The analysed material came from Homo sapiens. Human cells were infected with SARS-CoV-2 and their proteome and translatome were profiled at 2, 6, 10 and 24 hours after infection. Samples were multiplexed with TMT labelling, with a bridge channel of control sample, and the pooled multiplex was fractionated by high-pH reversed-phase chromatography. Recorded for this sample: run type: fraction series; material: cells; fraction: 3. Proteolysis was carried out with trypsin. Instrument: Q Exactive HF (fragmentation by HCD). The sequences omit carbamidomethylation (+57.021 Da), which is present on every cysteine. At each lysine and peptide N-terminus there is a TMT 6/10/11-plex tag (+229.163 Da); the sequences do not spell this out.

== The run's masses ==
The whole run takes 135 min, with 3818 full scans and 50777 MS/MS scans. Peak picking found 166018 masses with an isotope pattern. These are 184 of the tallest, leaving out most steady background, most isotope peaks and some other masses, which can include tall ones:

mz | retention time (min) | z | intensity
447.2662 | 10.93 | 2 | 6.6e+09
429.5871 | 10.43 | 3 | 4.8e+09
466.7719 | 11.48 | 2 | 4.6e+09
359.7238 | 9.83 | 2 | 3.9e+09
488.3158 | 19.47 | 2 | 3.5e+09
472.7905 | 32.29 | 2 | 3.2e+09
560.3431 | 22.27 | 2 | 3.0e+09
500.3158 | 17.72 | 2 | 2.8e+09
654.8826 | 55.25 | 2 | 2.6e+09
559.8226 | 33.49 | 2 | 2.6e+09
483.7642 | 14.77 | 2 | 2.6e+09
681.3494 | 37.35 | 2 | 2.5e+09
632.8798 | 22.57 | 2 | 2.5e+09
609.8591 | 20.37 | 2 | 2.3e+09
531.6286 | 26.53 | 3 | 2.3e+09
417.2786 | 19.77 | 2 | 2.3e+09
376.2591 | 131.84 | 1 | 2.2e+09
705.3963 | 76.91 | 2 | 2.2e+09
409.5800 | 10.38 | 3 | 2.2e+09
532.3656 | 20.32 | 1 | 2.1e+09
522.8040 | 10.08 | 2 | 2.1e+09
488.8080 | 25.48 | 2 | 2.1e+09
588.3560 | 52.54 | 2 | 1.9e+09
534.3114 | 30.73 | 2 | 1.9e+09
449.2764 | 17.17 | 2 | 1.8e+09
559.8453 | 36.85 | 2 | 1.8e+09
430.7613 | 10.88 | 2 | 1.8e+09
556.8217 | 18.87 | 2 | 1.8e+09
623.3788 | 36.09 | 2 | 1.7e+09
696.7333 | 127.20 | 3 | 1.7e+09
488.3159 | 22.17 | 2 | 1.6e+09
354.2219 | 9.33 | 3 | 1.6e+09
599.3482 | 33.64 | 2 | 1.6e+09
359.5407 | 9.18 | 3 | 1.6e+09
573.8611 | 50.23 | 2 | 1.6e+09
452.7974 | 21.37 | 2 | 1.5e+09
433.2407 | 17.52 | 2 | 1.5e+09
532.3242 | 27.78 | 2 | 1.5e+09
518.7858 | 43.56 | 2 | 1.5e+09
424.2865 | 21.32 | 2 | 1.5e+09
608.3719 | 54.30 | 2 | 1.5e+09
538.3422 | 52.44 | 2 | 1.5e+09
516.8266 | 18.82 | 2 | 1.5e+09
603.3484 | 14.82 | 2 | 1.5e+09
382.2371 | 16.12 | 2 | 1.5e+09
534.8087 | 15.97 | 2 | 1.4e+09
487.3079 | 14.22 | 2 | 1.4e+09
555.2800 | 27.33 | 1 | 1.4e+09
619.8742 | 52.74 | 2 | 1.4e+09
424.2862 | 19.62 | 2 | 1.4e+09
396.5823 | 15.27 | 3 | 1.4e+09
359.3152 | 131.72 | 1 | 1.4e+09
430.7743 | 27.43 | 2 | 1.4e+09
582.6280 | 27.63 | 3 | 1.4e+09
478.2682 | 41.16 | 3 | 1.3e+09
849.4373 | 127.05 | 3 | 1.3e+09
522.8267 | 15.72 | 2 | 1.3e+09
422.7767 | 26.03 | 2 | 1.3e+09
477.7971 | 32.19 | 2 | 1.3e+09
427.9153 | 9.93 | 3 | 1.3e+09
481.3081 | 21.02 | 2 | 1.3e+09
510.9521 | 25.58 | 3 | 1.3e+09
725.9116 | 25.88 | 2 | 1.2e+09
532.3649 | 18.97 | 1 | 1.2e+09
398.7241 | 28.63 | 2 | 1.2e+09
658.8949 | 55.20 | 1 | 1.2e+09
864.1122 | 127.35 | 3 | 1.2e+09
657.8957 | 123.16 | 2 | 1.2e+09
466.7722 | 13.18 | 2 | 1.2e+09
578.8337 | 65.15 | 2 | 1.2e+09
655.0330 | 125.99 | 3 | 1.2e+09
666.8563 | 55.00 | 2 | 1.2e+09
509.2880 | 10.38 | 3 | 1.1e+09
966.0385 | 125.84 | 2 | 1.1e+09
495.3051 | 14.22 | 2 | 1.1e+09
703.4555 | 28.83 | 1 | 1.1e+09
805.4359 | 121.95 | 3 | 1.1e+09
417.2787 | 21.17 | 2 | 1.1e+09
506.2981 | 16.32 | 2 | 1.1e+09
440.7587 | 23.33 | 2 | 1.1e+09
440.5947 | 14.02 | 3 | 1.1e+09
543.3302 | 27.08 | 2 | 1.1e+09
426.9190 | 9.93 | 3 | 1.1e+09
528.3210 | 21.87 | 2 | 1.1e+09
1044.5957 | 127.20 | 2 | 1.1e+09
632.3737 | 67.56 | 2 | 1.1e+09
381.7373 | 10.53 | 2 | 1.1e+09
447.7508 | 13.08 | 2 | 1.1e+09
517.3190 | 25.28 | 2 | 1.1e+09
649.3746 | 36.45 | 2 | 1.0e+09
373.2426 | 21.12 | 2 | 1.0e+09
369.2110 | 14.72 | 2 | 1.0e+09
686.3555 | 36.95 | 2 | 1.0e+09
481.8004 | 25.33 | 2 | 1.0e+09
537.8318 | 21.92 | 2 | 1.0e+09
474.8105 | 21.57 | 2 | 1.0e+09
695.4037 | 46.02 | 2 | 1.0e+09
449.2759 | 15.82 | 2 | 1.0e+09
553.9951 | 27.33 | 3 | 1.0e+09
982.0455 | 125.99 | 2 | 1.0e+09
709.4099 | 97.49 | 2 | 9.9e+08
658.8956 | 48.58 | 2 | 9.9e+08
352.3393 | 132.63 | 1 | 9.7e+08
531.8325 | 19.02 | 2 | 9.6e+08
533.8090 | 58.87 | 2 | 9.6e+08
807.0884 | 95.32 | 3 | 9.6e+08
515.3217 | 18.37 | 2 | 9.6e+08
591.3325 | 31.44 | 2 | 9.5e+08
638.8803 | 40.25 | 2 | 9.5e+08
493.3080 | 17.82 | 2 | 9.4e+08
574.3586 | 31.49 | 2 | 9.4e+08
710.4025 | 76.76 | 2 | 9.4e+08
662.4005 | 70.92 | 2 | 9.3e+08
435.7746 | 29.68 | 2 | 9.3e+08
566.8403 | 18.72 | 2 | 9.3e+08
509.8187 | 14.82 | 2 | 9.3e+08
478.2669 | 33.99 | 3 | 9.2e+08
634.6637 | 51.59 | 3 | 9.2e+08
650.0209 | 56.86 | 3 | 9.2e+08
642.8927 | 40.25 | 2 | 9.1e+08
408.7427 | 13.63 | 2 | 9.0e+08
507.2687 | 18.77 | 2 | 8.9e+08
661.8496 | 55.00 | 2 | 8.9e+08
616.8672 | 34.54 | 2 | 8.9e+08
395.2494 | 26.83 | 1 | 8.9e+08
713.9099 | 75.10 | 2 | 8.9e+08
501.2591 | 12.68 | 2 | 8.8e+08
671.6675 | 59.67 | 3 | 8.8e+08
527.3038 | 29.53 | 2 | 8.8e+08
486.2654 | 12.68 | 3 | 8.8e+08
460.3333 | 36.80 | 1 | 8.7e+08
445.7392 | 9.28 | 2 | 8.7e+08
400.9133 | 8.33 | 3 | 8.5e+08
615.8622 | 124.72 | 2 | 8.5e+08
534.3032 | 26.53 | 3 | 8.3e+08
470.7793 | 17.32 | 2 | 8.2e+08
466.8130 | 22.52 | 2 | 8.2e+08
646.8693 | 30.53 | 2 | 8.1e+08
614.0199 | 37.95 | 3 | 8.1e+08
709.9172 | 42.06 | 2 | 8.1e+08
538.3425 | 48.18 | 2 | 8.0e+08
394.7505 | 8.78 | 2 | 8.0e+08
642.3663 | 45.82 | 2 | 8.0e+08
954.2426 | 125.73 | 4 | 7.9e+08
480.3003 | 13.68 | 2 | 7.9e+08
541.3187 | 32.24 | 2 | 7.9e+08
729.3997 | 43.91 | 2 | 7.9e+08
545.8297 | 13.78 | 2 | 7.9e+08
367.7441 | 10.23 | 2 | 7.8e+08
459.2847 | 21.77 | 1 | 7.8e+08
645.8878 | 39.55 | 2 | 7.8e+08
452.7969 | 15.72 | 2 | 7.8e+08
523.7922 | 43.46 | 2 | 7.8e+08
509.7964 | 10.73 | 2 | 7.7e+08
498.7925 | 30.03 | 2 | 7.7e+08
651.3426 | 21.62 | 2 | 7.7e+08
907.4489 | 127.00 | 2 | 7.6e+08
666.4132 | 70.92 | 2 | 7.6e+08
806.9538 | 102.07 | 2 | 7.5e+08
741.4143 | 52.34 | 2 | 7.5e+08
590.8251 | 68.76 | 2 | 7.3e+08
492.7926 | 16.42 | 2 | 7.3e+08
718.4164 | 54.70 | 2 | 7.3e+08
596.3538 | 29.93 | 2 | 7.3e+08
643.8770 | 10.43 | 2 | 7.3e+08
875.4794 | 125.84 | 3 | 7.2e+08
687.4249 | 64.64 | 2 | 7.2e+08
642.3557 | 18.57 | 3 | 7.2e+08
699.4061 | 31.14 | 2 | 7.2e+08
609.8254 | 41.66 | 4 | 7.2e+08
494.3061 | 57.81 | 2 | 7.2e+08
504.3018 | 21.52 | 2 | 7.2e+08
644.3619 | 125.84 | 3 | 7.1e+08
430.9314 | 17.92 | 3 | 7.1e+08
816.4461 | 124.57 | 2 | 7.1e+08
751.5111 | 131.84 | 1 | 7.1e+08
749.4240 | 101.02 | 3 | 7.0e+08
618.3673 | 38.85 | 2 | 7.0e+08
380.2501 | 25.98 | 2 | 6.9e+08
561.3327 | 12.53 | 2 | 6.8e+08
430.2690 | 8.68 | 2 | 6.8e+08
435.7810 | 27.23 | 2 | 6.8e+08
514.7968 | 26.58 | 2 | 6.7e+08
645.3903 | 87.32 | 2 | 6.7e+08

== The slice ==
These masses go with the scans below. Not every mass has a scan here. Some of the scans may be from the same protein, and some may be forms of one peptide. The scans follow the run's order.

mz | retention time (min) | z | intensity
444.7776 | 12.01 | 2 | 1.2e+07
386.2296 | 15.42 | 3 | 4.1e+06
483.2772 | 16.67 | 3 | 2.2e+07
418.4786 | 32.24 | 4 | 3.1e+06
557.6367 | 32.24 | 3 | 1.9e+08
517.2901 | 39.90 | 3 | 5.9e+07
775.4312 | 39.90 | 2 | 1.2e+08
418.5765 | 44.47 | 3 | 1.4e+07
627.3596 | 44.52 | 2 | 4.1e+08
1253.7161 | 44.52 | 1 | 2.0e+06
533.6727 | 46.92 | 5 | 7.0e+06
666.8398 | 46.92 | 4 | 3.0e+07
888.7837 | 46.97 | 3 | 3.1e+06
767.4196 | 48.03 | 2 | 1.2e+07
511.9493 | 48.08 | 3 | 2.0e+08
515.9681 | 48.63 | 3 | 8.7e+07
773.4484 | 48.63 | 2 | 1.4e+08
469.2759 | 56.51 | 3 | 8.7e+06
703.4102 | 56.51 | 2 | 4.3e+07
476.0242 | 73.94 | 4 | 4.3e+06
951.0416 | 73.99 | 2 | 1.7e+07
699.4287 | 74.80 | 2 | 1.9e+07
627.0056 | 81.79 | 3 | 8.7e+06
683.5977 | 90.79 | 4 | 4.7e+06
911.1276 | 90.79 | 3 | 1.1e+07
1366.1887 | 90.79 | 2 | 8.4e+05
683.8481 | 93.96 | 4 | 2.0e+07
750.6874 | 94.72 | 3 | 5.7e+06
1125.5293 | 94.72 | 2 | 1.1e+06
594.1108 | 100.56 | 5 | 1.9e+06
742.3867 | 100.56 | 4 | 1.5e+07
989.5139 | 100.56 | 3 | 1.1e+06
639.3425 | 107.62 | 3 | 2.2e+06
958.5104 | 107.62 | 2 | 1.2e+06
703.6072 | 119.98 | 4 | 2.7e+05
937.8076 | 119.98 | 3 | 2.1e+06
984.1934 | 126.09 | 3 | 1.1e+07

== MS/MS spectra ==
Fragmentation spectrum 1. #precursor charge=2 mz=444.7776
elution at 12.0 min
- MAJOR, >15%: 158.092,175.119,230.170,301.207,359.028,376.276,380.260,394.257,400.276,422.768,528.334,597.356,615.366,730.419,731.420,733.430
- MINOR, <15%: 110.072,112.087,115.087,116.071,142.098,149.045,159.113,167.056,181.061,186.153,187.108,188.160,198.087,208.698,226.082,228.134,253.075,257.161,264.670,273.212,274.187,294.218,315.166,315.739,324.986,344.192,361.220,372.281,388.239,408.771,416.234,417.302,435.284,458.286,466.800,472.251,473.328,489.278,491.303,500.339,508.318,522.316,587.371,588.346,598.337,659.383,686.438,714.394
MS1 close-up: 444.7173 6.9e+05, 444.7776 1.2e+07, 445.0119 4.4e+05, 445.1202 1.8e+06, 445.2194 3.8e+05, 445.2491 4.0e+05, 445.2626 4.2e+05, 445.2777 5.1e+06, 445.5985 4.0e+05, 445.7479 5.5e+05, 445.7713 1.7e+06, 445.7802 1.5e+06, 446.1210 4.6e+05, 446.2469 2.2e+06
Match: GLAGSVR
Confidence in the match: highly likely, 90%
Lower-ranked matches: none
Ions assigned:
| m/z | ion |
|---|---|
| 112.087 | imm(R-NH3) |
| 158.092 | y1-NH3 |
| 175.119 | y1 |
| 230.170 | tag ion |
| 257.161 | y2-NH3 |
| 274.187 | y2 |
| 315.166 | internal-AGSV |
| 344.192 | y3-NH3 |
| 361.220 | y3 |
| 372.281 | a2 |
| 400.276 | b2 |
| 472.251 | y5-NH3 |
| 489.278 | y5 |
| 500.339 | a4 |
| 528.334 | b4 |
| 587.371 | a5 |
| 597.356 | b5-H2O |
| 615.366 | b5 |

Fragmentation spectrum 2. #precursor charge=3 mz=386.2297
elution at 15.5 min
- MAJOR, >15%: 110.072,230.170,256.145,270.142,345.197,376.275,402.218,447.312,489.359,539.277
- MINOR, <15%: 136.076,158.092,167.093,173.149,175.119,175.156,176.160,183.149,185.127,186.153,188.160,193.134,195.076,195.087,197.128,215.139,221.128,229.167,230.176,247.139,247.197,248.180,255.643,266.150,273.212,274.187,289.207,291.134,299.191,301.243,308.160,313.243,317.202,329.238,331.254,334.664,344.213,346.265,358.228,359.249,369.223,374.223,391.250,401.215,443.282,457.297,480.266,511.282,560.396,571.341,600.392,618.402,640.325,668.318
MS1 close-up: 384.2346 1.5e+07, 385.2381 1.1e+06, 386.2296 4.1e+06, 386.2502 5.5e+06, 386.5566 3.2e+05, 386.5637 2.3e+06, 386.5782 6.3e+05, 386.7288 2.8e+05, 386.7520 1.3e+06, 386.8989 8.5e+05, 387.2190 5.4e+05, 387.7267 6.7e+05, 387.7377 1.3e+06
Match: no peptide assigned

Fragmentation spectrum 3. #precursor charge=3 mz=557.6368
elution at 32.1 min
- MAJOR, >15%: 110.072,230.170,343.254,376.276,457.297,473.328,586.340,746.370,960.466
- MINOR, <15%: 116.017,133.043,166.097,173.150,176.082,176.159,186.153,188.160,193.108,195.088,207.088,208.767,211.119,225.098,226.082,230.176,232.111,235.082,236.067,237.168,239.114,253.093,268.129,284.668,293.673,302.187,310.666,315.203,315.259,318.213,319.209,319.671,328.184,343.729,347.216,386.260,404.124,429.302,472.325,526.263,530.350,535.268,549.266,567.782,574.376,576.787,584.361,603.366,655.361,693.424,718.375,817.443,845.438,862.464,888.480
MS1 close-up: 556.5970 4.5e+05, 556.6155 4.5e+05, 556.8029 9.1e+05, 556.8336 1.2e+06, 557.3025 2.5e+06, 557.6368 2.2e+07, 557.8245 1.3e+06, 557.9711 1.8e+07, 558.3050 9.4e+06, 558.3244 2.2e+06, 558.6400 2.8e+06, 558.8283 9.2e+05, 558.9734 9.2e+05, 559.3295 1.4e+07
Match: LNECVDHTPK
Confidence in the match: almost certain, 99%
Lower-ranked matches: none
Ions assigned:
| m/z | ion |
|---|---|
| 110.072 | imm(H) |
| 133.043 | imm(C(cam)) |
| 211.119 | internal-HT-CO |
| 225.098 | internal-DH-CO |
| 230.170 | tag ion |
| 237.168 | y2++ |
| 239.114 | internal-HT |
| 253.093 | internal-DH |
| 315.259 | a1 |
| 343.254 | b1 |
| 347.216 | y4-H2O++ |
| 376.276 | y1 |
| 404.124 | internal-NEC |
| 429.302 | a2 |
| 457.297 | b2 |
| 473.328 | y2 |
| 549.266 | b7++ |
| 574.376 | y3 |
| 586.340 | b3 |
| 693.424 | y4-H2O |
| 718.375 | a4 |
| 746.370 | b4 |
| 817.443 | a5 |
| 845.438 | b5 |
| 960.466 | b6 |

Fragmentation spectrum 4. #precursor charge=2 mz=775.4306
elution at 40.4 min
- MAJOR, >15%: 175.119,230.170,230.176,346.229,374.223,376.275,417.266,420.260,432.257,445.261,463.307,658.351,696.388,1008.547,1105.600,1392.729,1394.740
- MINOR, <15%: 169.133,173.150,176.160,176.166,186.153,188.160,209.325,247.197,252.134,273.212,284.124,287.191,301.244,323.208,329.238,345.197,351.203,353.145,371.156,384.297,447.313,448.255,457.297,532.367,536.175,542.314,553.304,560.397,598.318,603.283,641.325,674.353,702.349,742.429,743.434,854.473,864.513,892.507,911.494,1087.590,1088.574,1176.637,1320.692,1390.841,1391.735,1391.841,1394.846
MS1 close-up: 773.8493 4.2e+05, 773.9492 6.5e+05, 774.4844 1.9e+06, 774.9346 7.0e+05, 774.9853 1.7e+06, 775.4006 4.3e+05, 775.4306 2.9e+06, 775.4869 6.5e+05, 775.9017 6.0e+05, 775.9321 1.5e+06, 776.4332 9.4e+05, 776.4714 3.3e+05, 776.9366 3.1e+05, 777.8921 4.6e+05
Match: GSAPPGPVPEGSIR
Confidence in the match: almost certain, 99%
Lower-ranked matches: none
Ions assigned:
| m/z | ion |
|---|---|
| 175.119 | y1 |
| 230.170 | tag ion |
| 252.134 | internal-PPG |
| 284.124 | internal-PEG |
| 287.191 | b1 |
| 346.229 | a2 |
| 351.203 | internal-PGPV |
| 371.156 | internal-PEGS |
| 374.223 | b2 |
| 417.266 | a3 |
| 432.257 | y4 |
| 445.261 | b3 |
| 448.255 | internal-PPGPV |
| 542.314 | b4 |
| 553.304 | y11++ |
| 641.325 | y6-NH3 |
| 658.351 | y6 |
| 696.388 | b6 |
| 854.473 | y8 |
| 864.513 | a8 |
| 892.507 | b8 |
| 911.494 | y9 |
| 1008.547 | y10 |
| 1087.590 | y11-H2O |
| 1088.574 | y11-NH3 |
| 1105.600 | y11 |
| 1176.637 | y12 |

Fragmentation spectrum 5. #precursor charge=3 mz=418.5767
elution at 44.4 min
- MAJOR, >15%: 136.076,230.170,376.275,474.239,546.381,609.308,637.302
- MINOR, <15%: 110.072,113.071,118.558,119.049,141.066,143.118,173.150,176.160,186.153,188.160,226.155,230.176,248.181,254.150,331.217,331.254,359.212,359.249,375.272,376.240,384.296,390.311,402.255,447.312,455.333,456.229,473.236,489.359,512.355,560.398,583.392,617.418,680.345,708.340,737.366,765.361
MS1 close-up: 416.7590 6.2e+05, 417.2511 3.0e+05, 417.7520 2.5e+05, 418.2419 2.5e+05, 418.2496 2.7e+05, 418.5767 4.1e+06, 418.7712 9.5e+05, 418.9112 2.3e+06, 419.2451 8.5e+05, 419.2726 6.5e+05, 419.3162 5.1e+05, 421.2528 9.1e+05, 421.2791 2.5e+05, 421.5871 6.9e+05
Match: EDYAGLK
Confidence in the match: almost certain, 99%
Lower-ranked matches: none
Ions assigned:
| m/z | ion |
|---|---|
| 136.076 | imm(Y) |
| 230.170 | tag ion |
| 331.217 | a1 |
| 359.212 | b1 |
| 359.249 | y1-NH3 |
| 376.275 | y1 |
| 456.229 | b2-H2O |
| 474.239 | b2 |
| 489.359 | y2 |
| 546.381 | y3 |
| 609.308 | a3 |
| 617.418 | y4 |
| 637.302 | b3 |
| 680.345 | a4 |
| 708.340 | b4 |
| 737.366 | a5 |
| 765.361 | b5 |

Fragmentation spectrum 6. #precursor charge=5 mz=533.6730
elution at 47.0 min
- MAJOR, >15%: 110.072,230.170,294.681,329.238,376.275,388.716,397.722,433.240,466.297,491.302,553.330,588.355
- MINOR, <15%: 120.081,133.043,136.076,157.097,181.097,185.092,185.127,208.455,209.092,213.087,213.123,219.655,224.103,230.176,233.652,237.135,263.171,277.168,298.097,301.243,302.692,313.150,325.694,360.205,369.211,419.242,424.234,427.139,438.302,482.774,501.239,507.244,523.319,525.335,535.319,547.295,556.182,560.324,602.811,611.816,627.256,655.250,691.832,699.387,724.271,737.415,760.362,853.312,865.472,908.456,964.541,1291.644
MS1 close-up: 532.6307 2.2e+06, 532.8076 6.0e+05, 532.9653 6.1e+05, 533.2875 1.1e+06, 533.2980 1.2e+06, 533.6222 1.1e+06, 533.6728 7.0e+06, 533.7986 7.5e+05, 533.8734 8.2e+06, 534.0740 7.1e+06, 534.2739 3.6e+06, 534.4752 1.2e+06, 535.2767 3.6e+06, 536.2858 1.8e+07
Match: VHSPSGAVEECHVSELEPDK
Confidence in the match: almost certain, 99%
Lower-ranked matches: none
Ions assigned:
| m/z | ion |
|---|---|
| 110.072 | imm(H) |
| 133.043 | imm(C(cam)) |
| 157.097 | internal-SP-CO |
| 185.092 | internal-SP |
| 213.087 | internal-PD |
| 230.170 | tag ion |
| 233.652 | b2++ |
| 237.135 | internal-HV |
| 277.168 | b3++ |
| 294.681 | y3++ |
| 298.097 | internal-CH |
| 301.243 | a1 |
| 313.150 | internal-PSGA |
| 325.694 | b4++ |
| 329.238 | b1 |
| 360.205 | b5-H2O++ |
| 369.211 | b5++ |
| 376.275 | y1 |
| 388.716 | b6-H2O++ |
| 397.722 | b6++ |
| 424.234 | b7-H2O++ |
| 427.139 | internal-ECH |
| 433.240 | b7++ |
| 438.302 | a2 |
| 466.297 | b2 |
| 482.774 | b8++ |
| 491.302 | y2 |
| 507.244 | b12+++ |
| 525.335 | a3 |
| 535.319 | b3-H2O |
| 547.295 | b9++ |
| 553.330 | b3 |
| 556.182 | internal-EECH |
| 588.355 | y3 |
| 602.811 | b10-H2O++ |
| 611.816 | b10++ |
| 691.832 | b11++ |
| 699.387 | y4-H2O |
| 737.415 | b5 |
| 760.362 | b12++ |
| 865.472 | b7 |
| 964.541 | b8 |

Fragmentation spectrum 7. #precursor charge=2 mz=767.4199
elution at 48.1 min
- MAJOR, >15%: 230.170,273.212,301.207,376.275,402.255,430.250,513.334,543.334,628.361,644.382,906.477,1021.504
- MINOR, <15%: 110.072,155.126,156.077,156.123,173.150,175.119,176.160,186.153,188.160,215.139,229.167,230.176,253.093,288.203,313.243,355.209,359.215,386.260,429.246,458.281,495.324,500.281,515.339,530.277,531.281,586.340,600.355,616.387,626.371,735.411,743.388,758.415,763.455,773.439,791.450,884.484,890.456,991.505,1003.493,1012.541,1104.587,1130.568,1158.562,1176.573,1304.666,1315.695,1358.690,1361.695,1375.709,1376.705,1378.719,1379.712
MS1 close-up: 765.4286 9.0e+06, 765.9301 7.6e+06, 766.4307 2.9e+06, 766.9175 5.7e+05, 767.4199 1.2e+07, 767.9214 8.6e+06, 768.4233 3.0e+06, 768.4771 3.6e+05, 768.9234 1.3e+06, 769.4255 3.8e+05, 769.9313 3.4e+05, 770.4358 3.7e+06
Match: AEITFDDHK
Confidence in the match: almost certain, 99%
Lower-ranked matches: none
Ions assigned:
| m/z | ion |
|---|---|
| 110.072 | imm(H) |
| 215.139 | internal-IT |
| 230.170 | tag ion |
| 253.093 | internal-DH |
| 273.212 | a1 |
| 301.207 | b1 |
| 376.275 | y1 |
| 402.255 | a2 |
| 430.250 | b2 |
| 495.324 | y2-H2O |
| 513.334 | y2 |
| 515.339 | a3 |
| 543.334 | b3 |
| 616.387 | a4 |
| 626.371 | b4-H2O |
| 628.361 | y3 |
| 644.382 | b4 |
| 743.388 | y4 |
| 758.415 | parent-H2O++ |
| 763.455 | a5 |
| 773.439 | b5-H2O |
| 791.450 | b5 |
| 890.456 | y5 |
| 906.477 | b6 |
| 991.505 | y6 |
| 1003.493 | b7-H2O |
| 1021.504 | b7 |
| 1104.587 | y7 |
| 1130.568 | a8 |
| 1158.562 | b8 |

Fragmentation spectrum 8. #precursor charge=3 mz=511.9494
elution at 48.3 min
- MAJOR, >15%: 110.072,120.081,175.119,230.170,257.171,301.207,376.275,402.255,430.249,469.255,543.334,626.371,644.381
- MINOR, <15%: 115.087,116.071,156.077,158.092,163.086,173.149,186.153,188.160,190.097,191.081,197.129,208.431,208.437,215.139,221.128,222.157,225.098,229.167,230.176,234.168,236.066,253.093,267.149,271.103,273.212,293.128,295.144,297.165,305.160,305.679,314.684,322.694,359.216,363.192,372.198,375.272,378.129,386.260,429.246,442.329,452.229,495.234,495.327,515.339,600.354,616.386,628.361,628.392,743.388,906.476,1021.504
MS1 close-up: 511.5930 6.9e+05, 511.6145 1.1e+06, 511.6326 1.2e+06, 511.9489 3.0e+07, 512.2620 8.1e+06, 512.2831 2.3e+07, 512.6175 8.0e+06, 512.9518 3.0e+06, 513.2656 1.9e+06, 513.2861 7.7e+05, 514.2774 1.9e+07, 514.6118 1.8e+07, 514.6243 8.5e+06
The same neutral mass as scan 7, at another charge and at about the same time. Recurring here: that scan's b2, b3, b4, b6, b7, y1, y3 and y4.
Match: AEITFDDHK
Confidence in the match: almost certain, 99%
Lower-ranked matches: none
Ions assigned:
| m/z | ion |
|---|---|
| 110.072 | imm(H) |
| 120.081 | imm(F) |
| 197.129 | internal-IT-H2O |
| 215.139 | internal-IT |
| 225.098 | internal-DH-CO |
| 230.170 | tag ion |
| 253.093 | internal-DH |
| 257.171 | y2++ |
| 273.212 | a1 |
| 301.207 | b1 |
| 305.679 | y3-H2O++ |
| 314.684 | y3++ |
| 363.192 | y4-H2O++ |
| 372.198 | y4++ |
| 376.275 | y1 |
| 378.129 | internal-FDD |
| 402.255 | a2 |
| 430.249 | b2 |
| 495.327 | y2-H2O |
| 515.339 | a3 |
| 543.334 | b3 |
| 616.386 | a4 |
| 626.371 | b4-H2O |
| 628.361 | y3 |
| 644.381 | b4 |
| 743.388 | y4 |
| 906.476 | b6 |
| 1021.504 | b7 |

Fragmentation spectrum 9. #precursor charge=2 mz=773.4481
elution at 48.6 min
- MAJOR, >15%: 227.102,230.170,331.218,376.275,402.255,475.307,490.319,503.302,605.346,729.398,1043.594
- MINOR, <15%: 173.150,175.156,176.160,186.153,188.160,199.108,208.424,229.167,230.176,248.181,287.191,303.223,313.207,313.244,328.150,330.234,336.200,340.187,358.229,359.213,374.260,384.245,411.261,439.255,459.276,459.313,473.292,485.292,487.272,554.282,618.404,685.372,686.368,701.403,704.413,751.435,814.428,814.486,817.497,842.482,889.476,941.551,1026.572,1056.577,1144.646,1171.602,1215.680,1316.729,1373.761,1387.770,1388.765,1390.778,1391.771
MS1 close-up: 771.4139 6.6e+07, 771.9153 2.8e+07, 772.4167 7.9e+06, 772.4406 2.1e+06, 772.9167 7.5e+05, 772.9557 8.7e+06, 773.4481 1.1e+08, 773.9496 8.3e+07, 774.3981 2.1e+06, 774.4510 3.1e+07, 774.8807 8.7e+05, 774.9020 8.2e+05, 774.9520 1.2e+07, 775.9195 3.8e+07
Match: TATPEIVDNK
Confidence in the match: almost certain, 99%
Lower-ranked matches: none
Ions assigned:
| m/z | ion |
|---|---|
| 199.108 | internal-TP |
| 227.102 | internal-PE |
| 230.170 | tag ion |
| 303.223 | a1 |
| 328.150 | internal-TPE |
| 331.218 | b1 |
| 340.187 | internal-PEI |
| 374.260 | a2 |
| 376.275 | y1 |
| 384.245 | b2-H2O |
| 402.255 | b2 |
| 439.255 | internal-PEIV |
| 473.292 | y2-NH3 |
| 475.307 | a3 |
| 485.292 | b3-H2O |
| 490.319 | y2 |
| 503.302 | b3 |
| 554.282 | internal-PEIVD |
| 605.346 | y3 |
| 701.403 | a5 |
| 704.413 | y4 |
| 729.398 | b5 |
| 814.486 | a6 |
| 817.497 | y5 |
| 842.482 | b6 |
| 941.551 | b7 |
| 1026.572 | y7-NH3 |
| 1043.594 | y7 |
| 1056.577 | b8 |
| 1144.646 | y8 |
| 1215.680 | y9 |

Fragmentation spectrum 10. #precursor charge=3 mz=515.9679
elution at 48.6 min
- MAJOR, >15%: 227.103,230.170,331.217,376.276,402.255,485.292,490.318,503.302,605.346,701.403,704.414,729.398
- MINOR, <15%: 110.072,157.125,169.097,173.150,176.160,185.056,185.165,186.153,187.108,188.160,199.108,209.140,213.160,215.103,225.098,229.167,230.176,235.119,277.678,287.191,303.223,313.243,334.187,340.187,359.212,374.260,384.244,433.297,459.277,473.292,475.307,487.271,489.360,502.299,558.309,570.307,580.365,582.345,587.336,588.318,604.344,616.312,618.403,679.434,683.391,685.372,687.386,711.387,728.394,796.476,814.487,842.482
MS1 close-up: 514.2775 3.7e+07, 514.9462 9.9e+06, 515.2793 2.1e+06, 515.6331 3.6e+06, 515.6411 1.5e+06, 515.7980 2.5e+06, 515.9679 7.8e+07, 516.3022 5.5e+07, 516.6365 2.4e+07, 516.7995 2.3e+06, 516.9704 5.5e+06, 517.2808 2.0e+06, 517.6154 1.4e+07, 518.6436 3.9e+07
The same neutral mass as scan 9, in a different charge state and at about the same time. Recurring here: that scan's b2, b3, b5, b6, y1, y2, y3 and y4.
Match: TATPEIVDNK
Confidence in the match: almost certain, 99%
Lower-ranked matches: none
Ions assigned:
| m/z | ion |
|---|---|
| 185.165 | internal-IV-CO |
| 187.108 | internal-VD-CO |
| 199.108 | internal-TP |
| 213.160 | internal-IV |
| 215.103 | internal-VD |
| 227.103 | internal-PE |
| 230.170 | tag ion |
| 303.223 | a1 |
| 331.217 | b1 |
| 340.187 | internal-PEI |
| 374.260 | a2 |
| 376.276 | y1 |
| 384.244 | b2-H2O |
| 402.255 | b2 |
| 473.292 | y2-NH3 |
| 475.307 | a3 |
| 485.292 | b3-H2O |
| 490.318 | y2 |
| 503.302 | b3 |
| 582.345 | b4-H2O |
| 587.336 | y3-H2O |
| 588.318 | y3-NH3 |
| 605.346 | y3 |
| 687.386 | y4-NH3 |
| 701.403 | a5 |
| 704.414 | y4 |
| 711.387 | b5-H2O |
| 729.398 | b5 |
| 814.487 | a6 |
| 842.482 | b6 |

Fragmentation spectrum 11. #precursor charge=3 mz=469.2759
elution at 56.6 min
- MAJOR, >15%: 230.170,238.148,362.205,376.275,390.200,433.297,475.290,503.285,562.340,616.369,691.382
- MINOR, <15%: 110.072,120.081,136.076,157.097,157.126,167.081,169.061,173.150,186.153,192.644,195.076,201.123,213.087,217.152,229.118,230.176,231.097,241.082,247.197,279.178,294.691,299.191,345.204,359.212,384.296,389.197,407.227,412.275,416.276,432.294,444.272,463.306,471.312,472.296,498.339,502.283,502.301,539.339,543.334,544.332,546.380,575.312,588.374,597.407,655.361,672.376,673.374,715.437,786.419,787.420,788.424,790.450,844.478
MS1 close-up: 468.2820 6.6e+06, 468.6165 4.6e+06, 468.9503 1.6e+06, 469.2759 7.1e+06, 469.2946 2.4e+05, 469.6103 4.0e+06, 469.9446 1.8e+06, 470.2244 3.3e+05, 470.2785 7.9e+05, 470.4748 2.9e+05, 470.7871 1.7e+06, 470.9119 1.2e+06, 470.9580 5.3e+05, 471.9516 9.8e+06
Match: CIIVEEGK
Confidence in the match: almost certain, 99%
Lower-ranked matches: none
Ions assigned:
| m/z | ion |
|---|---|
| 201.123 | internal-VE-CO |
| 217.152 | y2++ |
| 229.118 | internal-VE |
| 230.170 | tag ion |
| 362.205 | a1 |
| 376.275 | y1 |
| 390.200 | b1 |
| 433.297 | y2 |
| 475.290 | a2 |
| 503.285 | b2 |
| 544.332 | y3-H2O |
| 562.340 | y3 |
| 588.374 | a3 |
| 616.369 | b3 |
| 673.374 | y4-H2O |
| 691.382 | y4 |
| 715.437 | b4 |
| 790.450 | y5 |
| 844.478 | b5 |
Apparently also in the isolation window: EIAENALGK/3 at m/z 468.28, with b2 472.296, b3 543.334, y3 546.380, b4 672.376, b5 786.419

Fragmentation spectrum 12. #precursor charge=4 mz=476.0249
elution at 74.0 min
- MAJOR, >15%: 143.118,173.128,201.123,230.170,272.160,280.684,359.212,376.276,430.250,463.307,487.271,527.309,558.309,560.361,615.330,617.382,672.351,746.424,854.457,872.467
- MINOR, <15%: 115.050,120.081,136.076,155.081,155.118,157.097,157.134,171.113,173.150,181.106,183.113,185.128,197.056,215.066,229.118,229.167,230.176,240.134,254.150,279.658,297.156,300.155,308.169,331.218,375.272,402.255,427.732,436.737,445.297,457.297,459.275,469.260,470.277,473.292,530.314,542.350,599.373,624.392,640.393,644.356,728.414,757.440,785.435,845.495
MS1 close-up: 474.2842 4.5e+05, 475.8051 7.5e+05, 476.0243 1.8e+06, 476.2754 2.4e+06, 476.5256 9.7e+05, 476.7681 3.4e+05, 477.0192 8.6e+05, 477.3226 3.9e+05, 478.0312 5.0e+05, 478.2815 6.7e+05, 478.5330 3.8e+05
Match: EAGAGGLSIAVEGPSK
Confidence in the match: almost certain, 99%
Lower-ranked matches: none
Ions assigned:
| m/z | ion |
|---|---|
| 115.050 | internal-GG |
| 143.118 | internal-GL-CO |
| 155.081 | internal-GP |
| 157.134 | internal-IA-CO |
| 171.113 | internal-GL |
| 173.128 | internal-LS-CO |
| 183.113 | internal-LS-H2O |
| 185.128 | internal-IA |
| 201.123 | internal-LS |
| 229.118 | internal-VE |
| 230.170 | tag ion |
| 254.150 | internal-SIA-H2O |
| 272.160 | internal-SIA |
| 280.684 | y3++ |
| 300.155 | internal-AVE |
| 331.218 | a1 |
| 359.212 | b1 |
| 376.276 | y1 |
| 402.255 | a2 |
| 430.250 | b2 |
| 445.297 | y2-H2O |
| 459.275 | a3 |
| 463.307 | y2 |
| 469.260 | b3-H2O |
| 487.271 | b3 |
| 530.314 | a4 |
| 542.350 | y3-H2O |
| 558.309 | b4 |
| 560.361 | y3 |
| 599.373 | y4-H2O |
| 615.330 | b5 |
| 617.382 | y4 |
| 644.356 | a6 |
| 672.351 | b6 |
| 728.414 | y5-H2O |
| 746.424 | y5 |
| 757.440 | a7 |
| 785.435 | b7 |
| 845.495 | y6 |
| 854.457 | b8-H2O |
| 872.467 | b8 |

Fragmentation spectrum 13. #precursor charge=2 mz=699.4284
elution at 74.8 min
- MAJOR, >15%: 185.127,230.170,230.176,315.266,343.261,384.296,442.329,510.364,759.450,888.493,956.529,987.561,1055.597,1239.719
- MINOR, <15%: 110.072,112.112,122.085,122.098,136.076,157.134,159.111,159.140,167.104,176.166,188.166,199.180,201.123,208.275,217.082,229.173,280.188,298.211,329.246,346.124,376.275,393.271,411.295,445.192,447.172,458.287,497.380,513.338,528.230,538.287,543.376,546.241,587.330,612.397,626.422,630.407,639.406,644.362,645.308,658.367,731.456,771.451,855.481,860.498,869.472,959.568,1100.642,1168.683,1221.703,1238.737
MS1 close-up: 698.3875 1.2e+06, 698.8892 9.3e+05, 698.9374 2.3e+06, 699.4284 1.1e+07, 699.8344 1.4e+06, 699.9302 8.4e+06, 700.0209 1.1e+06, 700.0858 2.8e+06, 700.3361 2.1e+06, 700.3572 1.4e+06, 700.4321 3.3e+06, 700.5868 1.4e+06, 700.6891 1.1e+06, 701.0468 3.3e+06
Match: LSLNLDHK
Confidence in the match: highly likely, 85%
Lower-ranked matches: none
Ions assigned:
| m/z | ion |
|---|---|
| 110.072 | imm(H) |
| 230.170 | tag ion |
| 343.261 | b1 |
| 376.275 | y1 |
| 513.338 | y2 |
| 543.376 | b3 |
| 639.406 | b4-H2O |
| 855.481 | y5 |
| 1055.597 | y7 |

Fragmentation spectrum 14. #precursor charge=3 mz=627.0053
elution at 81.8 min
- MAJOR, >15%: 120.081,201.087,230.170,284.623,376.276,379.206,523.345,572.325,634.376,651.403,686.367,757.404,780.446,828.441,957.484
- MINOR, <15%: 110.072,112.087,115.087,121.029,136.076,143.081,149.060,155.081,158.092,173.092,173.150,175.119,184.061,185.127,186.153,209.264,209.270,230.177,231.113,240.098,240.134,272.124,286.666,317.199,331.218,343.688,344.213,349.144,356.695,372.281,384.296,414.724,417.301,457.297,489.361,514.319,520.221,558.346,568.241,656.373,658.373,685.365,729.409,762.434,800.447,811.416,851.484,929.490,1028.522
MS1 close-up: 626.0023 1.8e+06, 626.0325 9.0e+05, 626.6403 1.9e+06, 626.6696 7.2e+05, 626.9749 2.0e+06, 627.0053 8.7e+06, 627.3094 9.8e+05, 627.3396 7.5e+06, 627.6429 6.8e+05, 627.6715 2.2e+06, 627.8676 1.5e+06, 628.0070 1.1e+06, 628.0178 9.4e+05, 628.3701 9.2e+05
Match: NLDNAAEAAEQFK
Confidence in the match: almost certain, 99%
Lower-ranked matches: none
Ions assigned:
| m/z | ion |
|---|---|
| 115.087 | internal-AA-CO |
| 120.081 | imm(F) |
| 143.081 | internal-AA |
| 173.092 | internal-AE-CO |
| 201.087 | internal-AE |
| 230.170 | tag ion |
| 272.124 | internal-AAE |
| 344.213 | b1 |
| 376.276 | y1 |
| 457.297 | b2 |
| 523.345 | y2 |
| 572.325 | b3 |
| 634.376 | y3-NH3 |
| 651.403 | y3 |
| 658.373 | a4 |
| 686.367 | b4 |
| 729.409 | a5 |
| 757.404 | b5 |
| 762.434 | y4-H2O |
| 780.446 | y4 |
| 800.447 | a6 |
| 811.416 | b6-NH3 |
| 828.441 | b6 |
| 851.484 | y5 |
| 929.490 | a7 |
| 957.484 | b7 |
| 1028.522 | b8 |

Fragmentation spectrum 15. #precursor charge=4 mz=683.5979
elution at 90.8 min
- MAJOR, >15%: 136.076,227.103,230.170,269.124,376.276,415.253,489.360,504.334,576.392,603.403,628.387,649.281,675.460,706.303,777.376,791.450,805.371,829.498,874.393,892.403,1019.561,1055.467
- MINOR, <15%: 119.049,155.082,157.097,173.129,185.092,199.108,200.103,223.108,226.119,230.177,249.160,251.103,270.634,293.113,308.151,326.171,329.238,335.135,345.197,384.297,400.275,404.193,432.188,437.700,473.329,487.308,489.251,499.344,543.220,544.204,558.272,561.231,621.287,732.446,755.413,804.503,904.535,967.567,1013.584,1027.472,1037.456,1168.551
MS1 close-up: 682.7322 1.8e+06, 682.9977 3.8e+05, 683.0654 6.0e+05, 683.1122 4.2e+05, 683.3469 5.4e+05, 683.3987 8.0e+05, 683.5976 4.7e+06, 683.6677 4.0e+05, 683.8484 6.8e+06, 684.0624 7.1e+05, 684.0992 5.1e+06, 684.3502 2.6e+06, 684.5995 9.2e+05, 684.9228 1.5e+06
Match: N(+0.98)GSCGVSYIAQEPGNYEVSIK
Confidence in the match: almost certain, 99%
Lower-ranked matches: none
Ions assigned:
| m/z | ion |
|---|---|
| 136.076 | imm(Y) |
| 155.082 | internal-PG |
| 157.097 | internal-GV |
| 199.108 | internal-EP-CO |
| 200.103 | internal-AQ |
| 223.108 | internal-SY-CO |
| 227.103 | internal-EP |
| 230.170 | tag ion |
| 251.103 | internal-SY |
| 269.124 | internal-PGN |
| 293.113 | internal-YE |
| 335.135 | internal-GNY |
| 345.197 | b1 |
| 376.276 | y1 |
| 432.188 | internal-PGNY |
| 489.251 | b3 |
| 489.360 | y2 |
| 561.231 | internal-PGNYE |
| 576.392 | y3 |
| 621.287 | a4 |
| 649.281 | b4 |
| 675.460 | y4 |
| 706.303 | b5 |
| 777.376 | a6 |
| 804.503 | y5 |
| 805.371 | b6 |
| 874.393 | b7-H2O |
| 892.403 | b7 |
| 967.567 | y6 |
| 1027.472 | a8 |
| 1037.456 | b8-H2O |
| 1055.467 | b8 |
| 1168.551 | b9 |

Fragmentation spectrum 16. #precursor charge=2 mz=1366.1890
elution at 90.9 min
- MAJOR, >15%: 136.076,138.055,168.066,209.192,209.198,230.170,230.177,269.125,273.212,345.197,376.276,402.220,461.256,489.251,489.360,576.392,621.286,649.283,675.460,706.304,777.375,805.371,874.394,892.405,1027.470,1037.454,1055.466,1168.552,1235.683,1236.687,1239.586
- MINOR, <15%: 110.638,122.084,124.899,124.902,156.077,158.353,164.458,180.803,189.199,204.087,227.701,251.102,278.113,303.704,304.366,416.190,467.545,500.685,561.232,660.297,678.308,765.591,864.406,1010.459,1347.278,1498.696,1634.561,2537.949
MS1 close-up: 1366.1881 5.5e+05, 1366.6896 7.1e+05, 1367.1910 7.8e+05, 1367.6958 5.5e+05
Same neutral mass as scan 15, in a different charge state and at about the same time. Recurring here: that scan's b6, b7, b8, b9, y1, y2, y3 and y4.
Match: N(+0.98)GSCGVSYIAQEPGNYEVSIK
Confidence in the match: almost certain, 99%
Lower-ranked matches: none
Ions assigned:
| m/z | ion |
|---|---|
| 136.076 | imm(Y) |
| 230.170 | tag ion |
| 251.102 | internal-SY |
| 269.125 | internal-PGN |
| 278.113 | internal-NY |
| 345.197 | b1 |
| 376.276 | y1 |
| 402.220 | b2 |
| 461.256 | a3 |
| 489.251 | b3 |
| 489.360 | y2 |
| 561.232 | internal-PGNYE |
| 576.392 | y3 |
| 621.286 | a4 |
| 649.283 | b4 |
| 660.297 | internal-PGNYEV |
| 675.460 | y4 |
| 678.308 | a5 |
| 706.304 | b5 |
| 777.375 | a6 |
| 805.371 | b6 |
| 864.406 | a7 |
| 874.394 | b7-H2O |
| 892.405 | b7 |
| 1027.470 | a8 |
| 1037.454 | b8-H2O |
| 1055.466 | b8 |
| 1168.552 | b9 |
| 1235.683 | y9 |
| 1236.687 | y9 isotope |
| 1239.586 | b10 |

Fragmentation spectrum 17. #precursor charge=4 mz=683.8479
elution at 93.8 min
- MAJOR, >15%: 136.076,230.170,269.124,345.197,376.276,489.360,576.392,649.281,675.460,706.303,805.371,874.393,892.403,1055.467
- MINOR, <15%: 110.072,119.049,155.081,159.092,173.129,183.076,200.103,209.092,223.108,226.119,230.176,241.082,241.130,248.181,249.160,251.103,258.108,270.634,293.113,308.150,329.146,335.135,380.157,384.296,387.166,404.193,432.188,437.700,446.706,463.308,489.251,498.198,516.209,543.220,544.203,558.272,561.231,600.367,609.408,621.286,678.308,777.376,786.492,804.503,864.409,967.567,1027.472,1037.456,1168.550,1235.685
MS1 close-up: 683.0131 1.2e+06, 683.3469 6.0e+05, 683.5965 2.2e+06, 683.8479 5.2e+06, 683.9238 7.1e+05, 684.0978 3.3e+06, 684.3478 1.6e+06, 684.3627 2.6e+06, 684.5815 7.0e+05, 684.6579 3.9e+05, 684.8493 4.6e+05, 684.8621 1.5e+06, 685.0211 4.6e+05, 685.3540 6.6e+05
Match: N(+0.98)GSCGVSYIAQEPGNYEVSIK as its M+1 isotope
Confidence in the match: highly likely, 90%
Lower-ranked matches: none
Ions assigned:
| m/z | ion |
|---|---|
| 136.076 | imm(Y) |
| 155.081 | internal-PG |
| 200.103 | internal-AQ |
| 223.108 | internal-SY-CO |
| 230.170 | tag ion |
| 251.103 | internal-SY |
| 258.108 | internal-QE |
| 269.124 | internal-PGN |
| 293.113 | internal-YE |
| 329.146 | internal-AQE |
| 335.135 | internal-GNY |
| 345.197 | b1 |
| 376.276 | y1 |
| 432.188 | internal-PGNY |
| 489.251 | b3 |
| 489.360 | y2 |
| 561.231 | internal-PGNYE |
| 576.392 | y3 |
| 621.286 | a4 |
| 649.281 | b4 |
| 675.460 | y4 |
| 678.308 | a5 |
| 706.303 | b5 |
| 777.376 | a6 |
| 786.492 | y5-H2O |
| 804.503 | y5 |
| 805.371 | b6 |
| 864.409 | a7 |
| 874.393 | b7-H2O |
| 892.403 | b7 |
| 967.567 | y6 |
| 1027.472 | a8 |
| 1037.456 | b8-H2O |
| 1055.467 | b8 |
| 1168.550 | b9 |
| 1235.685 | y9 |

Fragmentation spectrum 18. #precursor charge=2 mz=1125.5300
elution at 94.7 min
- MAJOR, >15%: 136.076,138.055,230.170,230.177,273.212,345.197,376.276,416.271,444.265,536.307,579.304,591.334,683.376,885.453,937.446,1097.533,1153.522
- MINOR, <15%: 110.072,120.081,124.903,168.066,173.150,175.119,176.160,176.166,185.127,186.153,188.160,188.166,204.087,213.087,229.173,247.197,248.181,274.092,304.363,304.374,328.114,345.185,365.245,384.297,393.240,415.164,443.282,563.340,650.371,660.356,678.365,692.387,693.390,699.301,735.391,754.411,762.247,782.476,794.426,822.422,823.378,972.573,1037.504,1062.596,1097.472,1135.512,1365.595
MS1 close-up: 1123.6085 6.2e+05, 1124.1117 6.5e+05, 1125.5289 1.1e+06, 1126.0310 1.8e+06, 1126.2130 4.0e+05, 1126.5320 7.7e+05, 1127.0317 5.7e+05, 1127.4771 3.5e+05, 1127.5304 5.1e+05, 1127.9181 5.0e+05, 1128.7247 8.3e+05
Match: DVFSGSDTDPDMAFCK
Confidence in the match: almost certain, 99%
Lower-ranked matches: none
Ions assigned:
| m/z | ion |
|---|---|
| 120.081 | imm(F) |
| 213.087 | internal-DP |
| 230.170 | tag ion |
| 328.114 | internal-DPD |
| 345.197 | b1 |
| 376.276 | y1 |
| 415.164 | internal-PDMA |
| 416.271 | a2 |
| 444.265 | b2 |
| 536.307 | y2 |
| 563.340 | a3 |
| 591.334 | b3 |
| 650.371 | a4 |
| 660.356 | b4-H2O |
| 678.365 | b4 |
| 683.376 | y3 |
| 735.391 | b5 |
| 754.411 | y4 |
| 794.426 | a6 |
| 822.422 | b6 |
| 885.453 | y5 |
| 937.446 | b7 |
| 1097.533 | y7 |
| 1135.512 | b9-H2O |
| 1153.522 | b9 |
| 1365.595 | b11 |

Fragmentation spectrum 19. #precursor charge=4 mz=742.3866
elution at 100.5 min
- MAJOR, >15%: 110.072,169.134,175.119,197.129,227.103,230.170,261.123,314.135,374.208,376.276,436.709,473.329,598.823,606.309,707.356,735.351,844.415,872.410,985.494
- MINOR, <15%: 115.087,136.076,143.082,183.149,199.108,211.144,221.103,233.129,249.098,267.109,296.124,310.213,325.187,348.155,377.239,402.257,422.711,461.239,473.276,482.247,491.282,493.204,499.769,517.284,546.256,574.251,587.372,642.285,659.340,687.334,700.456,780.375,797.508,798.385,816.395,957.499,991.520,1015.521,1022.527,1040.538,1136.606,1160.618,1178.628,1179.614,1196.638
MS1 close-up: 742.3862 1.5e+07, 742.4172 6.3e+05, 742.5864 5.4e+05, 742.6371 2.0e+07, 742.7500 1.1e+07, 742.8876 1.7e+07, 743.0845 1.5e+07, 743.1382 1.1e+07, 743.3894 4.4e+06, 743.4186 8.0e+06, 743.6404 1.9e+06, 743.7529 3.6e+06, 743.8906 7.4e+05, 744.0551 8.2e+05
Match: FNDEHIPESPYLVPVIAPSDDARR
Confidence in the match: almost certain, 99%
Lower-ranked matches: none
Ions assigned:
| m/z | ion |
|---|---|
| 110.072 | imm(H) |
| 136.076 | imm(Y) |
| 169.134 | internal-VP-CO |
| 175.119 | y1 |
| 183.149 | internal-IP-CO |
| 197.129 | internal-VP |
| 199.108 | internal-PE-CO |
| 211.144 | internal-IP |
| 227.103 | internal-PE |
| 230.170 | tag ion |
| 233.129 | internal-PY-CO |
| 249.098 | internal-EH-H2O |
| 261.123 | internal-PY |
| 267.109 | internal-EH |
| 296.124 | internal-PES-H2O |
| 310.213 | internal-LVP |
| 314.135 | internal-PES |
| 348.155 | internal-SPY |
| 374.208 | internal-PYL |
| 377.239 | b1 |
| 402.257 | y3 |
| 436.709 | b5++ |
| 461.239 | internal-SPYL |
| 473.276 | internal-PYLV |
| 491.282 | b2 |
| 517.284 | y4 |
| 574.251 | internal-PESPY |
| 598.823 | y11++ |
| 606.309 | b3 |
| 642.285 | internal-PSDDAR |
| 687.334 | internal-PESPYL |
| 707.356 | a4 |
| 735.351 | b4 |
| 798.385 | y7-H2O |
| 816.395 | y7 |
| 844.415 | a5 |
| 872.410 | b5 |
| 957.499 | a6 |
| 985.494 | b6 |
| 991.520 | y18++ |
| 1178.628 | y11-H2O |
| 1179.614 | y11-NH3 |
| 1196.638 | y11 |

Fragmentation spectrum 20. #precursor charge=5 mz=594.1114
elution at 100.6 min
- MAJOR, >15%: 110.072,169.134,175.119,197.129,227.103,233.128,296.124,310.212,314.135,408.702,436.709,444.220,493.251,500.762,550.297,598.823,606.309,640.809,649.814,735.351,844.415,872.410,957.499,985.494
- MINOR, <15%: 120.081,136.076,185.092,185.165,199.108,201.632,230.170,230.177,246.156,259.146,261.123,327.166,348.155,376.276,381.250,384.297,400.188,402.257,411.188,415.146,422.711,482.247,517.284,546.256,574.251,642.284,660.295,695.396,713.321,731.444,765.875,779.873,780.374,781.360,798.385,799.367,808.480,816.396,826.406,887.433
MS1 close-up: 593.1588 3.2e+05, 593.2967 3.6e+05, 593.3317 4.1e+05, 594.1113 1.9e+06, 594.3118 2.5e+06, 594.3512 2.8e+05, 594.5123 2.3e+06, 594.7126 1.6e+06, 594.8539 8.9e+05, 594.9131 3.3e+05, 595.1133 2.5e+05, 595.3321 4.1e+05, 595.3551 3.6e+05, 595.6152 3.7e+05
Same neutral mass as scan 19, in a different charge state and at about the same time. The peaks in common include that scan's b5, b5++, b6, y1, y3, y4, y7 and y11++.
Match: FNDEHIPESPYLVPVIAPSDDARR
Confidence in the match: almost certain, 99%
Lower-ranked matches: none
Ions assigned:
| m/z | ion |
|---|---|
| 110.072 | imm(H) |
| 120.081 | imm(F) |
| 136.076 | imm(Y) |
| 169.134 | internal-VP-CO |
| 175.119 | y1 |
| 185.092 | internal-SP |
| 197.129 | internal-VP |
| 199.108 | internal-PE-CO |
| 201.632 | y3++ |
| 227.103 | internal-PE |
| 230.170 | tag ion |
| 233.128 | internal-PY-CO |
| 259.146 | y4++ |
| 261.123 | internal-PY |
| 296.124 | internal-PES-H2O |
| 310.212 | internal-LVP |
| 314.135 | internal-PES |
| 348.155 | internal-SPY |
| 381.250 | internal-PVIA |
| 400.188 | y7-NH3++ |
| 402.257 | y3 |
| 408.702 | y7++ |
| 411.188 | internal-PESP |
| 415.146 | internal-PSDD |
| 436.709 | b5++ |
| 444.220 | y8++ |
| 493.251 | b6++ |
| 500.762 | y9++ |
| 517.284 | y4 |
| 550.297 | y10++ |
| 574.251 | internal-PESPY |
| 598.823 | y11++ |
| 606.309 | b3 |
| 640.809 | b9-H2O++ |
| 642.284 | internal-PSDDAR |
| 649.814 | b9++ |
| 735.351 | b4 |
| 779.873 | b11++ |
| 780.374 | b11++ isotope |
| 798.385 | y7-H2O |
| 799.367 | y7-NH3 |
| 816.396 | y7 |
| 844.415 | a5 |
| 872.410 | b5 |
| 887.433 | y8 |
| 957.499 | a6 |
| 985.494 | b6 |

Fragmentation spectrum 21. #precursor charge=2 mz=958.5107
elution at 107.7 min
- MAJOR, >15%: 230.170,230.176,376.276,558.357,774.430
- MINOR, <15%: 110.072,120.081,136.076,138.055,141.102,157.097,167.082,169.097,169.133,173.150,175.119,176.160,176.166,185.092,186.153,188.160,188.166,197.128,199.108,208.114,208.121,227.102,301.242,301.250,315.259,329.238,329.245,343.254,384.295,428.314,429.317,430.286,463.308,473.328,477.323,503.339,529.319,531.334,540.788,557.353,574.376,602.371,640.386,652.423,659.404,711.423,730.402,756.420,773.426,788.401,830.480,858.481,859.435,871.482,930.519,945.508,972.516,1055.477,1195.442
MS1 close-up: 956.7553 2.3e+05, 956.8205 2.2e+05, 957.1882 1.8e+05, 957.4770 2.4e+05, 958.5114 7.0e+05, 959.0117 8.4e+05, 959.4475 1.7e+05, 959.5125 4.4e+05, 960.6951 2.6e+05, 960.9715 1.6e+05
Match: ISTAIDDMEAYTK
Confidence in the match: almost certain, 99%
Lower-ranked matches: none
Ions assigned:
| m/z | ion |
|---|---|
| 136.076 | imm(Y) |
| 230.170 | tag ion |
| 315.259 | a1 |
| 343.254 | b1 |
| 376.276 | y1 |
| 430.286 | b2 |
| 477.323 | y2 |
| 503.339 | a3 |
| 531.334 | b3 |
| 574.376 | a4 |
| 602.371 | b4 |
| 640.386 | y3 |
| 711.423 | y4 |
| 830.480 | b6 |
| 945.508 | b7 |

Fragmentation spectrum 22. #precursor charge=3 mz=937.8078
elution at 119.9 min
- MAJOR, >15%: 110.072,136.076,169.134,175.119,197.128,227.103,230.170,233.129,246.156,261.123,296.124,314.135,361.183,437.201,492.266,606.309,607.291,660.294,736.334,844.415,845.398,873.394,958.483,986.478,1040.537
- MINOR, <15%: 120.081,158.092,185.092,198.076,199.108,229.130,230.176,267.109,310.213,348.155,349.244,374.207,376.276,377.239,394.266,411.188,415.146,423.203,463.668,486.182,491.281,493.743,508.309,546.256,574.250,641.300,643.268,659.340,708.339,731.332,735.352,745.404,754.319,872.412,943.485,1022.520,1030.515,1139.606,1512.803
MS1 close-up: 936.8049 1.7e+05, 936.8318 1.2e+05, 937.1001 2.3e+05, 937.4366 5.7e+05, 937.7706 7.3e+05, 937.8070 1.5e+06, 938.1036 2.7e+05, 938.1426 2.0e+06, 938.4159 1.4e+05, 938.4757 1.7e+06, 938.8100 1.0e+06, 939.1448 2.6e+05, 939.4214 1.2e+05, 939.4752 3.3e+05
Match: FN(+0.98)DEHIPESPYLVPVIAPSDDAR
Confidence in the match: almost certain, 98%
Lower-ranked matches: none
Ions assigned:
| m/z | ion |
|---|---|
| 110.072 | imm(H) |
| 120.081 | imm(F) |
| 136.076 | imm(Y) |
| 158.092 | y1-NH3 |
| 169.134 | internal-VP-CO |
| 175.119 | y1 |
| 185.092 | internal-SP |
| 197.128 | internal-VP |
| 199.108 | internal-PE-CO |
| 227.103 | internal-PE |
| 229.130 | y2-NH3 |
| 230.170 | tag ion |
| 233.129 | internal-PY-CO |
| 246.156 | y2 |
| 261.123 | internal-PY |
| 267.109 | internal-EH |
| 296.124 | internal-PES-H2O |
| 310.213 | internal-LVP |
| 314.135 | internal-PES |
| 348.155 | internal-SPY |
| 349.244 | a1 |
| 361.183 | y3 |
| 374.207 | internal-PYL |
| 377.239 | b1 |
| 411.188 | internal-PESP |
| 415.146 | internal-PSDD |
| 437.201 | b5++ |
| 486.182 | internal-PSDDA |
| 492.266 | b2 |
| 493.743 | b6++ |
| 574.250 | internal-PESPY |
| 607.291 | b3 |
| 641.300 | b9-H2O++ |
| 643.268 | y6-NH3 |
| 660.294 | y6 |
| 708.339 | a4 |
| 731.332 | y7 |
| 736.334 | b4 |
| 844.415 | y8 |
| 845.398 | a5 |
| 873.394 | b5 |
| 943.485 | y9 |
| 958.483 | a6 |
| 986.478 | b6 |
| 1022.520 | y10-H2O |
| 1040.537 | y10 |
| 1139.606 | y11 |
| 1512.803 | y14 |

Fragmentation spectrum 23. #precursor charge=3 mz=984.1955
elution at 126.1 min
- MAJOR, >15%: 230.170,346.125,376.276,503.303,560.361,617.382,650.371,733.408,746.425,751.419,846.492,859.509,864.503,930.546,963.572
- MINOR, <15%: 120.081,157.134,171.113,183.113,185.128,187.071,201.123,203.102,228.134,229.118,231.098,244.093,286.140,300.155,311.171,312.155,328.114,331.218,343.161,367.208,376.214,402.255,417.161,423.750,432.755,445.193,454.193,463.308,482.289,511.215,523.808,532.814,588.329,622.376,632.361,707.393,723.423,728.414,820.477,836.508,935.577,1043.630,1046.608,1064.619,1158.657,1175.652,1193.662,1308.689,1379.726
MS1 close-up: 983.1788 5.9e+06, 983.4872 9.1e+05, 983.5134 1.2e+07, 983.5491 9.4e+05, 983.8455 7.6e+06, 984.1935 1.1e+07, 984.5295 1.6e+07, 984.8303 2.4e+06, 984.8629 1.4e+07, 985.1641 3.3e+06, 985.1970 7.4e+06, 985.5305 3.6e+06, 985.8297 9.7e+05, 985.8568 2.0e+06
Match: TATFTIVTEDAGEGGLDLAIEGPSK
Confidence in the match: almost certain, 99%
Lower-ranked matches: none
Ions assigned:
| m/z | ion |
|---|---|
| 120.081 | imm(F) |
| 157.134 | internal-LA-CO |
| 171.113 | internal-GL |
| 183.113 | internal-VT-H2O |
| 185.128 | internal-LA |
| 187.071 | internal-DA |
| 201.123 | internal-VT |
| 203.102 | internal-TE-CO |
| 228.134 | internal-GGL |
| 229.118 | internal-LD |
| 230.170 | tag ion |
| 231.098 | internal-TE |
| 244.093 | internal-DAG |
| 286.140 | internal-GLD |
| 300.155 | internal-DLA |
| 328.114 | internal-TED-H2O |
| 331.218 | b1 |
| 343.161 | internal-GGLD |
| 346.125 | internal-TED |
| 376.276 | y1 |
| 402.255 | b2 |
| 417.161 | internal-TEDA |
| 445.193 | internal-VTED |
| 463.308 | y2 |
| 503.303 | b3 |
| 560.361 | y3 |
| 617.382 | y4 |
| 622.376 | a4 |
| 632.361 | b4-H2O |
| 650.371 | b4 |
| 723.423 | a5 |
| 728.414 | y5-H2O |
| 733.408 | b5-H2O |
| 746.425 | y5 |
| 751.419 | b5 |
| 836.508 | a6 |
| 846.492 | b6-H2O |
| 859.509 | y6 |
| 864.503 | b6 |
| 930.546 | y7 |
| 935.577 | a7 |
| 963.572 | b7 |
| 1043.630 | y8 |
| 1046.608 | b8-H2O |
| 1064.619 | b8 |
| 1158.657 | y9 |
| 1175.652 | b9-H2O |
| 1193.662 | b9 |
| 1308.689 | b10 |
| 1379.726 | b11 |

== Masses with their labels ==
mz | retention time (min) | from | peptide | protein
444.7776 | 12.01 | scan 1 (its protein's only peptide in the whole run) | GLAGSVR | WDR74 (or a close relative) (rests on one peptide)
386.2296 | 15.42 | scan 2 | not assigned | -
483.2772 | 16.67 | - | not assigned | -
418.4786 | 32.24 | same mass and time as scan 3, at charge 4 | LNECVDHTPK | GSTO1
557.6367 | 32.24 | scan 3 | LNECVDHTPK | GSTO1
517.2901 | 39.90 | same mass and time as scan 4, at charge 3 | GSAPPGPVPEGSIR | GSTO1
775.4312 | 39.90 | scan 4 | GSAPPGPVPEGSIR | GSTO1
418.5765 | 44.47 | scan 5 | EDYAGLK | GSTO1
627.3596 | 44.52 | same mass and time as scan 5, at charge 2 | EDYAGLK | GSTO1
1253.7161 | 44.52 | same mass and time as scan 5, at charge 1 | EDYAGLK | GSTO1
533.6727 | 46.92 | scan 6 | VHSPSGAVEECHVSELEPDK | FLNB
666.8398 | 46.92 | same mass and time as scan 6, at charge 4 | VHSPSGAVEECHVSELEPDK | FLNB
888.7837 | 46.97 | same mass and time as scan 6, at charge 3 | VHSPSGAVEECHVSELEPDK | FLNB
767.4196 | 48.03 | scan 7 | AEITFDDHK | FLNB
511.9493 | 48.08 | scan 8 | AEITFDDHK | FLNB
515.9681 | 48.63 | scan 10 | TATPEIVDNK | FLNB
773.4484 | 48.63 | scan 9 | TATPEIVDNK | FLNB
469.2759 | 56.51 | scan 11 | CIIVEEGK | DSTN
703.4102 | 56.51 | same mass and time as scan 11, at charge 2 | CIIVEEGK | DSTN
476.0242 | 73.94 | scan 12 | EAGAGGLSIAVEGPSK | FLNB (or a close relative)
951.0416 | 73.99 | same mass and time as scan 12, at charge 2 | EAGAGGLSIAVEGPSK | FLNB (or a close relative)
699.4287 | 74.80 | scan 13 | LSLNLDHK | PLOD3
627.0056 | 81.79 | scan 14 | NLDNAAEAAEQFK | DNAJC21
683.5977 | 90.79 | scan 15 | N(+0.98)GSCGVSYIAQEPGNYEVSIK | FLNB
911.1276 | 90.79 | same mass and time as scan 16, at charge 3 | N(+0.98)GSCGVSYIAQEPGNYEVSIK | FLNB
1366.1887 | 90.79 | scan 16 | N(+0.98)GSCGVSYIAQEPGNYEVSIK | FLNB
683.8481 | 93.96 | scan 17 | N(+0.98)GSCGVSYIAQEPGNYEVSIK as its M+1 isotope | FLNB
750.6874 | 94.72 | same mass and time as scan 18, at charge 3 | DVFSGSDTDPDMAFCK | PLOD3
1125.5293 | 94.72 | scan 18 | DVFSGSDTDPDMAFCK | PLOD3
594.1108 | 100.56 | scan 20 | FNDEHIPESPYLVPVIAPSDDARR | FLNB
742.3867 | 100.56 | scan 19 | FNDEHIPESPYLVPVIAPSDDARR | FLNB
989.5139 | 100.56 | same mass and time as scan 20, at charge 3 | FNDEHIPESPYLVPVIAPSDDARR | FLNB
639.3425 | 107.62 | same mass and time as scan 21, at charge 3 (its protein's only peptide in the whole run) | ISTAIDDMEAYTK | SAMHD1 (rests on one peptide)
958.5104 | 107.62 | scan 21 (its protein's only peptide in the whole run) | ISTAIDDMEAYTK | SAMHD1 (rests on one peptide)
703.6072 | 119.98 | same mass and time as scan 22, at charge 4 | FN(+0.98)DEHIPESPYLVPVIAPSDDAR | FLNB
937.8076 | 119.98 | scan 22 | FN(+0.98)DEHIPESPYLVPVIAPSDDAR | FLNB
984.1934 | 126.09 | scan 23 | TATFTIVTEDAGEGGLDLAIEGPSK | FLNB

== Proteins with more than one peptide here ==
- Scans 3, 4 and 5: 3 peptides of Glutathione S-transferase omega-1 (GSTO1, P78417). These scans cover residues 12-25, 137-143 and 189-198 of its 241 residues.
- Scans 6, 7, 8, 9, 10, 12, 15, 16, 17, 19, 20, 22 and 23: 8 peptides of Filamin-B (FLNB, O75369). These scans cover residues 1771-1780, 1839-1863, 2220-2289 and 2323-2342 of its 2602 residues. 1 of the peptides could also come from a close relative.
- Scans 13 and 18: 2 peptides of Multifunctional procollagen lysine hydroxylase and glycosyltransferase LH3 (PLOD3, O60568). These scans cover residues 208-215 and 480-495 of its 738 residues.